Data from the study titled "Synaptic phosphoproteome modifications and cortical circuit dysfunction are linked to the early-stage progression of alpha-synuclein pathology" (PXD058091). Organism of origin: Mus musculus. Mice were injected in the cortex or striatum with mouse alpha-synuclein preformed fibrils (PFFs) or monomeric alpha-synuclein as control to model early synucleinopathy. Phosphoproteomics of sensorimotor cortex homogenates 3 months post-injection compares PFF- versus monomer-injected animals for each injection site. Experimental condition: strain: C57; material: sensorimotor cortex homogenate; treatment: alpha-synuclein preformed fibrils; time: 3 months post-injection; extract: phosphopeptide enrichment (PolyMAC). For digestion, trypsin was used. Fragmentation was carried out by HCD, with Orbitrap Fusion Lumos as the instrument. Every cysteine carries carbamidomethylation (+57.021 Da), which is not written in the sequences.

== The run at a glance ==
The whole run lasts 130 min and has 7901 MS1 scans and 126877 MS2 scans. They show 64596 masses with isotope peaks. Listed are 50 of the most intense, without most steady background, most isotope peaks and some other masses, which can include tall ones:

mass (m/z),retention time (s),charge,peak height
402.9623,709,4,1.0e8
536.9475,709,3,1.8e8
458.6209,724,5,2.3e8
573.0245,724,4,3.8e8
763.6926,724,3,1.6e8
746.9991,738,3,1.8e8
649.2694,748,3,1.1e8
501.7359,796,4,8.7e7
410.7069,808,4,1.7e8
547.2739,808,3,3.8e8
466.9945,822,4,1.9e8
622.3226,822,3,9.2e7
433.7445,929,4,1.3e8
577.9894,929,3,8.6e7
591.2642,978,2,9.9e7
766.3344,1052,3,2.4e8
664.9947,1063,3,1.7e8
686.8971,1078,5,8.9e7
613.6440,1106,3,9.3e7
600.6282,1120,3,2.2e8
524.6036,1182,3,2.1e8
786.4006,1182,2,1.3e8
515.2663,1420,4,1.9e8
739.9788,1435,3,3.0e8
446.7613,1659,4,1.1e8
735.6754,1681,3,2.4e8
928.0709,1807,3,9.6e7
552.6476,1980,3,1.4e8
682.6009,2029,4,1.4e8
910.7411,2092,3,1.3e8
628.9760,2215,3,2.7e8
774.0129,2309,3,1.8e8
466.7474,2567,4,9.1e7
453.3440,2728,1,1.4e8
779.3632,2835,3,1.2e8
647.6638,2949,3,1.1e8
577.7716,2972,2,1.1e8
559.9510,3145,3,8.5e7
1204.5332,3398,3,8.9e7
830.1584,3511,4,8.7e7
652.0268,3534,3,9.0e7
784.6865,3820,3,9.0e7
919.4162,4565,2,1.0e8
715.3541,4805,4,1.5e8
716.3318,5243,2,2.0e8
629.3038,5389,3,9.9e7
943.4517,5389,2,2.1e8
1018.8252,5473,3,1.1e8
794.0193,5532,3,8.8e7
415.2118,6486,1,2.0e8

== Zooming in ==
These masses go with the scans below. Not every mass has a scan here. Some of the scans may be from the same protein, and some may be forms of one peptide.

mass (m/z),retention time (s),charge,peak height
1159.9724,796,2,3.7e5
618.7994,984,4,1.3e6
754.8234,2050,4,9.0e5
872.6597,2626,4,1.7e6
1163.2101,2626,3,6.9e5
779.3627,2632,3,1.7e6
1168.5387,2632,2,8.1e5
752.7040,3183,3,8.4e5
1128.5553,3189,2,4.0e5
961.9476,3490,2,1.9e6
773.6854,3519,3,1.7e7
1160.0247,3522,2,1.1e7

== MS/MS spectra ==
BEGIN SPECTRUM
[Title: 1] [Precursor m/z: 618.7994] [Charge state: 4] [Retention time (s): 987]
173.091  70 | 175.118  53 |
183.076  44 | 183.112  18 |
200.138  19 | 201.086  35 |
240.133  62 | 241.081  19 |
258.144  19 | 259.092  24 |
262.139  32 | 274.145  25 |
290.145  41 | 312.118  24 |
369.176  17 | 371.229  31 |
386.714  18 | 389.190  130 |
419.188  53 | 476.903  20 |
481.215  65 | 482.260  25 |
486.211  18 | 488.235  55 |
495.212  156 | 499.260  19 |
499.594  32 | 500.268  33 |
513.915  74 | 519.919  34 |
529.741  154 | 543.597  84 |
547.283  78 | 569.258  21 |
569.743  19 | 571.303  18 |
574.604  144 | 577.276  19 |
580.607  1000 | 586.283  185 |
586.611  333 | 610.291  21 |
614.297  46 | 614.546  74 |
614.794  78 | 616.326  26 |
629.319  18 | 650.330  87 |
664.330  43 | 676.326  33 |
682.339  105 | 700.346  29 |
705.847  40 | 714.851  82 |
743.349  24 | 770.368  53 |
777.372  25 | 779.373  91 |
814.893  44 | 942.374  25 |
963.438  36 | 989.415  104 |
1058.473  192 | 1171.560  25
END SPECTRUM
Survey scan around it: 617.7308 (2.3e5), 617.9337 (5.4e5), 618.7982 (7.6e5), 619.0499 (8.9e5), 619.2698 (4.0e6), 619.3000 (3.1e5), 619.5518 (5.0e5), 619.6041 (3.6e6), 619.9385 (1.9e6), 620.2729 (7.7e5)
Matched peaks:
mz,ion
262.14,y_2
488.24,y_4
616.33,y_5
386.71,y_7++
258.14,y_7+++
629.32,y_11++
942.37,b_8-NH3
200.14,a_2
614.30,precursor-H2O++++
614.55,precursor-NH3++++
614.79,precursor-NH3++++ 13C
Sequences that fit:
1) QVEKN(+0.98)DEDQKIEQDGVKPEDK: 45%
2) QVEKNDEDQKIEQDGVKPEDK picked at isotope +1: 5%
3) anything else: 50%

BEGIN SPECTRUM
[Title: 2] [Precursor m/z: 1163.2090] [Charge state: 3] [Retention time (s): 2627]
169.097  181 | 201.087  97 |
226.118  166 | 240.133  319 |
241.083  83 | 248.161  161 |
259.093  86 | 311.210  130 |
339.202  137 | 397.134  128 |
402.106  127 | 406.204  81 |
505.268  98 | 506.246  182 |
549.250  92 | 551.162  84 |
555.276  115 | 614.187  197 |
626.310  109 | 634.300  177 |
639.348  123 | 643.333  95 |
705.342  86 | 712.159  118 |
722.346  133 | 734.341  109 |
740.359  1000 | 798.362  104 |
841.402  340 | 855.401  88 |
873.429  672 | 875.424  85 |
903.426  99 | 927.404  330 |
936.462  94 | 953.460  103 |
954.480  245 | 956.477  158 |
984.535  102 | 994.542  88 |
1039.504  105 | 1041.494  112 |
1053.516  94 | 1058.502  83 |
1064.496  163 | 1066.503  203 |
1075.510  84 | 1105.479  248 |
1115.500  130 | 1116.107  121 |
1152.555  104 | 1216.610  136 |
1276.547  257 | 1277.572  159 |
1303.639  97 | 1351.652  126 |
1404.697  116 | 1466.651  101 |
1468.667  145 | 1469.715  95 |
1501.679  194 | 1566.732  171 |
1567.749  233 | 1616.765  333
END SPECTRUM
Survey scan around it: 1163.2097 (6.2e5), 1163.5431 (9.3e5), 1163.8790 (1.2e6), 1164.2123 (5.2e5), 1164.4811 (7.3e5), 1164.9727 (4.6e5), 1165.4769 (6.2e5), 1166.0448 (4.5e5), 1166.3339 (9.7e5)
Matched peaks:
mz,ion
248.16,y_2
505.27,y_5
634.30,y_6
705.34,y_7
873.43,y_9
201.09,b_2
798.36,b_8
927.40,b_9
1152.56,b_11
1351.65,b_13
956.48,y_10-H3PO4
226.12,internal-GPA
240.13,internal-PAA
339.20,internal-VPAA
555.28,internal-PAKEE
639.35,internal-PKQADV
Sequences that fit:
1) AEDGPAKEEPKQADVPAAVTDAAATT(+79.97)PAAEDAATK: 50%
2) AEDGPAKEEPKQADVPAAVT(+79.97)DAAATTPAAEDAATK: 35%
3) anything else: 15%
The site of the modification is ambiguous.

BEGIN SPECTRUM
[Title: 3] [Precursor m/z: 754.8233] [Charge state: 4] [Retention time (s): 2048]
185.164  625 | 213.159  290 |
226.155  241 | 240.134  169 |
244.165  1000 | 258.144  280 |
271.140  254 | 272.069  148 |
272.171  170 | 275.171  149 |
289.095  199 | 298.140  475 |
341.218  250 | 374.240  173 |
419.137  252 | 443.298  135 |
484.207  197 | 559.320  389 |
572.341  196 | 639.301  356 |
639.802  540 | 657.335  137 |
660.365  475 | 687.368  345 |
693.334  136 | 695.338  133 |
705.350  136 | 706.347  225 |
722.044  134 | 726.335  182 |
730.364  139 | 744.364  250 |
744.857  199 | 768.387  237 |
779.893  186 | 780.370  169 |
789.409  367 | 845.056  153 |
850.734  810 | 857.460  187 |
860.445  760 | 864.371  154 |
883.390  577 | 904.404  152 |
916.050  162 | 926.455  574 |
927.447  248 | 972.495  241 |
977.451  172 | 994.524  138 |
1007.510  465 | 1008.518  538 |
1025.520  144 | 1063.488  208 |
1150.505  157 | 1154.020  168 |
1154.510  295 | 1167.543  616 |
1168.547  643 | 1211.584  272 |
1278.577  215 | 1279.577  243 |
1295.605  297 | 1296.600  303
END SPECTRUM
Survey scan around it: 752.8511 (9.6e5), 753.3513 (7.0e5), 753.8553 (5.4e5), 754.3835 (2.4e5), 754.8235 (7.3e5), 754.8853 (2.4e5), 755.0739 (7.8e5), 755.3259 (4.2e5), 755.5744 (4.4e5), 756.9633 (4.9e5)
Matched peaks:
mz,ion
244.17,y_2
443.30,y_4
572.34,y_5
687.37,y_6
972.50,y_9
744.36,y_13++
916.05,y_24+++
271.14,b_3
695.34,b_7
226.16,y_2-H2O
Sequences that fit:
1) AAQPPTETAES(+79.97)S(+79.97)QAEEEKDAVDEAKPK: 40%
2) AAQPPTET(+79.97)AES(+79.97)SQAEEEKDAVDEAKPK: 20%
3) AAQPPTET(+79.97)AESS(+79.97)QAEEEKDAVDEAKPK: 15%
4) AAQPPT(+79.97)ETAES(+79.97)SQAEEEKDAVDEAKPK: 5%
5) anything else: 20%
The site of the modification is ambiguous.

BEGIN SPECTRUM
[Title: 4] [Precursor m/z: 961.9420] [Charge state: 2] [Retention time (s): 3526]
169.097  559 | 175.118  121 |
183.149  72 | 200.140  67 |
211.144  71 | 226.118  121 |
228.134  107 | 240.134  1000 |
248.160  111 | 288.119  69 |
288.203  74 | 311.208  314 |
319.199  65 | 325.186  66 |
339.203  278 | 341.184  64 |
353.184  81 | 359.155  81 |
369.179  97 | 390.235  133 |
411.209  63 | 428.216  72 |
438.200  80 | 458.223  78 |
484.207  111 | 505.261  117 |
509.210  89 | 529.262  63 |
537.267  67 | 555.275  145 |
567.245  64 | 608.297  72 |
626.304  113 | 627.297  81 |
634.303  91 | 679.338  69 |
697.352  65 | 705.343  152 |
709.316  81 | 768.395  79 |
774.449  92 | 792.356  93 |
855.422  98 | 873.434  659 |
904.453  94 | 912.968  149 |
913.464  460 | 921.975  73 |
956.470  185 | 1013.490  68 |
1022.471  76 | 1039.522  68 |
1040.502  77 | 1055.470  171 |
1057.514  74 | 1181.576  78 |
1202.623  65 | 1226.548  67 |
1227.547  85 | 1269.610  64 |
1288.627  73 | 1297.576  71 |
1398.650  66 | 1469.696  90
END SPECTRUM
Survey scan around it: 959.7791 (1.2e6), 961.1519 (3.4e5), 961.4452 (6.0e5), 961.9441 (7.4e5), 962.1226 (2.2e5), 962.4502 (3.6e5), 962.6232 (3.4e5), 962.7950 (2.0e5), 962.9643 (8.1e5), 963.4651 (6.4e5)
Matched peaks:
mz,ion
248.16,y_2
319.20,y_3
390.24,y_4
505.26,y_5
634.30,y_6
705.34,y_7
873.43,y_9
1226.55,y_12
1297.58,y_13
169.10,b_2
240.13,b_3
339.20,b_4
555.28,b_6
626.30,b_7
697.35,b_8
768.40,b_9
855.42,y_9-H2O
956.47,y_10-H3PO4
1057.51,y_11-H3PO4
529.26,y_11-H3PO4++
537.27,b_6-H2O
608.30,b_7-H2O
679.34,b_8-H2O
311.21,a_4
912.97,precursor-H3PO4++
288.12,internal-TDA
359.16,internal-TDAA
369.18,internal-PAAE
484.21,internal-PAAED
1227.55,y_12 13C
Sequences that fit:
1) PAAVTDAAATT(+79.97)PAAEDAATK: 95%

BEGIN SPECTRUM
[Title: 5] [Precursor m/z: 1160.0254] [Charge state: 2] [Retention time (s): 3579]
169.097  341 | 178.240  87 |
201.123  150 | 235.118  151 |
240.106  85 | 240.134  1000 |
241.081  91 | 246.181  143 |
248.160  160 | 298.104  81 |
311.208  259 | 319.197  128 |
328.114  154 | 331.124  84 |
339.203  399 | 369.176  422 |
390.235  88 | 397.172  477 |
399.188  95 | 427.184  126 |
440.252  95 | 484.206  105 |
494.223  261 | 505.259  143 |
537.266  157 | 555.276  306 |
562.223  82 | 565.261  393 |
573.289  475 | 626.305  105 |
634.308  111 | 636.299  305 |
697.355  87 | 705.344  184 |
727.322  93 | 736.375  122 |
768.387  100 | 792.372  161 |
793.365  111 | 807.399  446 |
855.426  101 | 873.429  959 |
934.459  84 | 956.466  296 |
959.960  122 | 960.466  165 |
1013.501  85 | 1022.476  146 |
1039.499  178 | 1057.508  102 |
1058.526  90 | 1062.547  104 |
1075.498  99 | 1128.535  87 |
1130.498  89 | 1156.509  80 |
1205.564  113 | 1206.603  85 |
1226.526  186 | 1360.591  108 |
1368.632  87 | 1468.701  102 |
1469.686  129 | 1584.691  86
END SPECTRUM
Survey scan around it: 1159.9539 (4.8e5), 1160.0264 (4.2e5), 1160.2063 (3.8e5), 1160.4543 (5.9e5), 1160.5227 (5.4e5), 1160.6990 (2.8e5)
Against scan 4, the neutral mass is about 396.17 Da heavier. The peaks in common include that scan's y_2, y_3, y_4, y_5, y_6, y_7, y_9 and y_12. Moved by the same mass: scan 4's b_2 to 565.26 (b_6 here), b_3 to 636.30 (b_7 here), b_7 to 1022.48 (b_11 here).
Matched peaks:
mz,ion
248.16,y_2
319.20,y_3
390.24,y_4
505.26,y_5
634.31,y_6
705.34,y_7
873.43,y_9
1226.53,y_12
1584.69,y_16
298.10,b_3
397.17,b_4
494.22,b_5
565.26,b_6
636.30,b_7
1022.48,b_11
855.43,y_9-H2O
956.47,y_10-H3PO4
1057.51,y_11-H3PO4
1075.50,b_12-H2O
369.18,a_4
537.27,a_6
240.13,internal-PAA
339.20,internal-VPAA
440.25,internal-PAAVT
484.21,internal-PAAED
555.28,internal-PAAVTD
Sequences that fit:
1) (-17.03)-QADVPAAVTDAAATT(+79.97)PAAEDAATK: 98%

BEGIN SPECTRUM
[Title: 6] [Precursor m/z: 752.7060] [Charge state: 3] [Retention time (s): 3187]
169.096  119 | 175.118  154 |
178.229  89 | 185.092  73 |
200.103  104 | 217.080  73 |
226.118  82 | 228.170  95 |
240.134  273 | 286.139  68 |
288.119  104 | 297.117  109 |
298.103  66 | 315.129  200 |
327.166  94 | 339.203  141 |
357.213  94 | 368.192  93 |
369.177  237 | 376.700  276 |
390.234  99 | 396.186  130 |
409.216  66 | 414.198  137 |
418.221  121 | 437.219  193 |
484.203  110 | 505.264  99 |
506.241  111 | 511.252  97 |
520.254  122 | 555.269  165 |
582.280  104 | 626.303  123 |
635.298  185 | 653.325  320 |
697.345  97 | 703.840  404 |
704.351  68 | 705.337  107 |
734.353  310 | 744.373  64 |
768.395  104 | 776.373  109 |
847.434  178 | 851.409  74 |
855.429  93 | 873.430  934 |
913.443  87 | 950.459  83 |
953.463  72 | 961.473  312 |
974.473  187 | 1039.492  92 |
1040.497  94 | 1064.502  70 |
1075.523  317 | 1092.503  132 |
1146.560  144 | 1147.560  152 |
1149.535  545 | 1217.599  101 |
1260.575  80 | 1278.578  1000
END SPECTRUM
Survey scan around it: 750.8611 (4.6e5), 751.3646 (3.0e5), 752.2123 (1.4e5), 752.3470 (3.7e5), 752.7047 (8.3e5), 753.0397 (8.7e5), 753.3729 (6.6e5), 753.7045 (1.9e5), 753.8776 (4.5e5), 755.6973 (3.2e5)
Against scan 5, the neutral mass is about 62.94 Da lighter. Recurring here: that scan's y_4, y_5, y_7 and y_9.
Matched peaks:
mz,ion
390.23,y_4
505.26,y_5
705.34,y_7
776.37,y_8
873.43,y_9
437.22,y_9++
974.47,y_10
1075.52,y_11
1146.56,y_12
1217.60,y_13
200.10,b_2
315.13,b_3
414.20,b_4
511.25,b_5
582.28,b_6
653.33,b_7
1039.49,b_11
855.43,y_9-H2O
913.44,y_20-NH3++
297.12,b_3-H2O
298.10,b_3-NH3
396.19,b_4-H2O
950.46,b_10-H2O
240.13,internal-PAA
286.14,internal-ADV
288.12,internal-TDA
339.20,internal-VPAA
369.18,internal-PAAE
484.20,internal-PAAED
1040.50,b_11 13C
1147.56,y_12 13C
Sequences that fit:
1) QADVPAAVTDAAATTPAAEDAATK: 99%
Probably co-isolated: VKEGMNIVEAMER [z=2] - y_1 175.12, b_2 228.17, b_3 357.21, y_4 506.24, y_6 734.35, y_7 847.43, y_8 961.47, y_10 1149.54, y_11 1278.58

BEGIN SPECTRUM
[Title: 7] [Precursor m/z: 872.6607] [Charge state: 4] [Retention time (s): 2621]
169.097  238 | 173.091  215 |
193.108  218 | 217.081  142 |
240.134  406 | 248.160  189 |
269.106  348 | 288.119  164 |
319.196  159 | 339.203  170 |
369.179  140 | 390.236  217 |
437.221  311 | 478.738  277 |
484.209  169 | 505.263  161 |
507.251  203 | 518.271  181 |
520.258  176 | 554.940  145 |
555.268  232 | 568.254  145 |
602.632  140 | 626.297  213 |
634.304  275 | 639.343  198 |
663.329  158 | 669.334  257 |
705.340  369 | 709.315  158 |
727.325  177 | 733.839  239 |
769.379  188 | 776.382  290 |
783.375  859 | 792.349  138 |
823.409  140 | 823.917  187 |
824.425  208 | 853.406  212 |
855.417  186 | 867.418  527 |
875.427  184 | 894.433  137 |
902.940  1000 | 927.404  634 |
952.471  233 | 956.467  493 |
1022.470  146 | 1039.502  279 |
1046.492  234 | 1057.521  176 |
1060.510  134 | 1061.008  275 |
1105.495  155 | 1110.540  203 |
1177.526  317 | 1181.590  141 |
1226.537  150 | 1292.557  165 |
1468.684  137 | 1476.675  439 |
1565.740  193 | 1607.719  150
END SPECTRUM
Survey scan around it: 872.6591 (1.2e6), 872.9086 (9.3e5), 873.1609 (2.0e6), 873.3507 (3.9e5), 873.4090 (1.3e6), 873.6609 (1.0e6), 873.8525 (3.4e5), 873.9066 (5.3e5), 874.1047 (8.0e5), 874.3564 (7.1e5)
Against scan 4, the neutral mass is about 1564.74 Da heavier. Recurring here: scan 4's y_2, y_3, y_4, y_5, y_6, y_7 and y_12.
Matched peaks:
mz,ion
248.16,y_2
319.20,y_3
390.24,y_4
505.26,y_5
634.30,y_6
705.34,y_7
776.38,y_8
437.22,y_9++
1226.54,y_12
927.40,b_9
733.84,b_14++
1565.74,b_15
783.38,b_15++
554.94,b_16+++
867.42,b_17++
902.94,b_18++
952.47,b_19++
1060.51,b_21++
855.42,y_9-H2O
956.47,y_10-H3PO4
478.74,y_10-H3PO4++
1057.52,y_11-H3PO4
894.43,b_18-NH3++
173.09,a_2
288.12,a_3
169.10,internal-PA
217.08,internal-TD
240.13,internal-PAA
339.20,internal-VPAA
369.18,internal-PAAE
639.34,internal-PKQADV
1061.01,b_21++ 13C
Sequences that fit:
1) AEDGPAKEEPKQADVPAAVTDAAATT(+79.97)PAAEDAATK: 99%
Probably co-isolated: HMALDMGNEIDTQNR [z=2] - b_2 269.11, y_4 518.27, b_5 568.25, y_7 875.43, y_9 1046.49, y_10 1177.53, y_11 1292.56, y_13 1476.68, y_14 1607.72

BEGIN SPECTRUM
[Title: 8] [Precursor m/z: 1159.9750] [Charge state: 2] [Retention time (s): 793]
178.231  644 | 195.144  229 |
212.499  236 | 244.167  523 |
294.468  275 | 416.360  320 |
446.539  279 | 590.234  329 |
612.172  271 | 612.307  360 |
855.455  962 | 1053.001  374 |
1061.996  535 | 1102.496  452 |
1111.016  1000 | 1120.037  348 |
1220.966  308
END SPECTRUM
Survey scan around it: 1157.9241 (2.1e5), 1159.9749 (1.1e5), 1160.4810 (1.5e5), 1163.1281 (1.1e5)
Matched peaks:
mz,ion
244.17,y_2
855.46,y_8
590.23,b_6
Sequences that fit:
1) ATTDNSPS(+79.97)S(+79.97)KAEDGPAKEEPK: 35%
2) ATTDNS(+79.97)PSS(+79.97)KAEDGPAKEEPK: 5%
3) anything else: 60%
The site of the modification is ambiguous.

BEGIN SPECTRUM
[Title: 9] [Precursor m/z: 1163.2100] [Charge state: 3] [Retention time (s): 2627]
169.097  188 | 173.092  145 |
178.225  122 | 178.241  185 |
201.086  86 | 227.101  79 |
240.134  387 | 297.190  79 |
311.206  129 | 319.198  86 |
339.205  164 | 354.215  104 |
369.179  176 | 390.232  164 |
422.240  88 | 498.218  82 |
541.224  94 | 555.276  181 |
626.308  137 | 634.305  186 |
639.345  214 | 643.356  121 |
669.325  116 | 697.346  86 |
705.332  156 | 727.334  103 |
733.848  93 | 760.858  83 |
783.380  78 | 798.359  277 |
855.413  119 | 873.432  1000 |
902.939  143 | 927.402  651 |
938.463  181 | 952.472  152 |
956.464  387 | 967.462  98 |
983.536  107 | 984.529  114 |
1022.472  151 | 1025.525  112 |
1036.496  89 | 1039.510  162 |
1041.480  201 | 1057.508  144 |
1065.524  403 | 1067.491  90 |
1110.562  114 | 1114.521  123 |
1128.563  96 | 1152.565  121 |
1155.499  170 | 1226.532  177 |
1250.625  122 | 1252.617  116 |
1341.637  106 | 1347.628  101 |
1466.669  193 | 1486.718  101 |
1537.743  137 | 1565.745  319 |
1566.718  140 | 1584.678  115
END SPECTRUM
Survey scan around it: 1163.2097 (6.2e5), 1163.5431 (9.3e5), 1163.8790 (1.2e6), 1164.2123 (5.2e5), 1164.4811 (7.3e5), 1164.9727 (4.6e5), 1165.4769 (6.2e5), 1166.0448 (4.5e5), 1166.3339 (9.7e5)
The same neutral mass as scan 7, at another charge and at about the same time. Recurring here: that scan's b_15++, b_18++, b_19++, y_3, y_4, y_6, y_7 and y_12.
Matched peaks:
mz,ion
319.20,y_3
390.23,y_4
634.31,y_6
705.33,y_7
873.43,y_9
1155.50,y_11
1226.53,y_12
1584.68,y_16
201.09,b_2
541.22,b_6
669.33,b_7
798.36,b_8
927.40,b_9
1152.57,b_11
1466.67,b_14
733.85,b_14++
1565.75,b_15
783.38,b_15++
902.94,b_18++
952.47,b_19++
855.41,y_9-H2O
956.46,y_10-H3PO4
1057.51,y_11-H3PO4
1128.56,y_12-H3PO4
1486.72,y_16-H3PO4
1537.74,y_32-H3PO4++
1347.63,b_27-H2O++
173.09,a_2
169.10,internal-PA
227.10,internal-EP
240.13,internal-PAA
297.19,internal-PAK
339.21,internal-VPAA
354.22,internal-PKQ
369.18,internal-PAAE
555.28,internal-PAKEE
639.35,internal-PKQADV
Sequences that fit:
1) AEDGPAKEEPKQADVPAAVTDAAATT(+79.97)PAAEDAATK: 95%

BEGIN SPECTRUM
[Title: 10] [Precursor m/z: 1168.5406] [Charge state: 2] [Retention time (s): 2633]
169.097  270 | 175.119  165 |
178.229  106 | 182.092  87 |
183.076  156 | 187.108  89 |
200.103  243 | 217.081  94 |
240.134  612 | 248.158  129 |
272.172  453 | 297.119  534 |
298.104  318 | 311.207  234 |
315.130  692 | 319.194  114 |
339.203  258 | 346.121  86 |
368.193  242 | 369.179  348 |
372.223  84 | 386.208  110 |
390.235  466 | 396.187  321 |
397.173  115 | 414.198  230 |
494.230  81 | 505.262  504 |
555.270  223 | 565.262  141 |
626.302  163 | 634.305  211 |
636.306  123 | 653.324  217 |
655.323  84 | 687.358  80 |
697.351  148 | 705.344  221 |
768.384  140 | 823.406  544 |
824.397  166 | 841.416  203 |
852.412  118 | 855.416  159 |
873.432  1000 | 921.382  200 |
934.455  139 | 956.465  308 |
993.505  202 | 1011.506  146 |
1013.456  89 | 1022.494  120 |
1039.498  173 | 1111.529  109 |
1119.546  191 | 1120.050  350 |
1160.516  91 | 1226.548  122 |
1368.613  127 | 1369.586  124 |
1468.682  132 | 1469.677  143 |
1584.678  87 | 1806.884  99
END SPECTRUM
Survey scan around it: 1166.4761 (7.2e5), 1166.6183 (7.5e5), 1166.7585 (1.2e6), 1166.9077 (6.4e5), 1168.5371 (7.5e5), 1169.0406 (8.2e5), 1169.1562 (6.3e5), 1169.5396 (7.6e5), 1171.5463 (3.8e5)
Against scan 5, the neutral mass is about 17.03 Da heavier. Shared peaks include that scan's y_2, y_3, y_4, y_5, y_6, y_7, y_9 and y_16. Shifted by that mass: that scan's b_3 to 315.13, b_4 to 414.20, b_7 to 653.32, b_11 to 1039.50.
Matched peaks:
mz,ion
248.16,y_2
319.19,y_3
390.24,y_4
505.26,y_5
634.31,y_6
705.34,y_7
873.43,y_9
1368.61,y_14
1584.68,y_16
200.10,b_2
315.13,b_3
414.20,b_4
653.32,b_7
1039.50,b_11
372.22,y_4-H2O
855.42,y_9-H2O
956.47,y_10-H3PO4
182.09,b_2-H2O
183.08,b_2-NH3
297.12,b_3-H2O
298.10,b_3-NH3
396.19,b_4-H2O
397.17,b_4-NH3
565.26,b_6-NH3
1011.51,a_11
1119.55,precursor-H3PO4++
169.10,internal-PA
217.08,internal-TD
240.13,internal-PAA
339.20,internal-VPAA
369.18,internal-PAAE
1120.05,precursor-H3PO4++ 13C
Sequences that fit:
1) QADVPAAVTDAAATT(+79.97)PAAEDAATK: 95%

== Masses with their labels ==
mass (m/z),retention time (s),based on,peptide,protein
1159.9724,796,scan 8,ATTDNSPS(+79.97)S(+79.97)KAEDGPAKEEPK (only a guess),"Gap43, if the peptide is right"
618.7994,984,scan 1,QVEKN(+0.98)DEDQKIEQDGVKPEDK (only a guess),"Gap43, if the peptide is right"
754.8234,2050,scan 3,AAQPPTETAES(+79.97)S(+79.97)QAEEEKDAVDEAKPK (only a guess),"Gap43, if the peptide is right"
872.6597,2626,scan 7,AEDGPAKEEPKQADVPAAVTDAAATT(+79.97)PAAEDAATK,Gap43
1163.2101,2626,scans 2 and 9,AEDGPAKEEPKQADVPAAVTDAAATT(+79.97)PAAEDAATK,Gap43
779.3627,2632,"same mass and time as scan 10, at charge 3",QADVPAAVTDAAATT(+79.97)PAAEDAATK,Gap43
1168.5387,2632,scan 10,QADVPAAVTDAAATT(+79.97)PAAEDAATK,Gap43
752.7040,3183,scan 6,QADVPAAVTDAAATTPAAEDAATK,Gap43
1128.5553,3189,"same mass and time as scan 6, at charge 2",QADVPAAVTDAAATTPAAEDAATK,Gap43
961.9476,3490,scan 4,PAAVTDAAATT(+79.97)PAAEDAATK,Gap43
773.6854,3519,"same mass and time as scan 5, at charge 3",(-17.03)-QADVPAAVTDAAATT(+79.97)PAAEDAATK,Gap43
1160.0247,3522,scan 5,(-17.03)-QADVPAAVTDAAATT(+79.97)PAAEDAATK,Gap43

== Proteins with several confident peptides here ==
- Scans 2, 4, 5, 6, 7, 9 and 10: 3 peptides of Neuromodulin (Gap43, P06837). These scans cover residues 147-181 of its 227 residues. Scans 1, 3 and 8 may belong here too.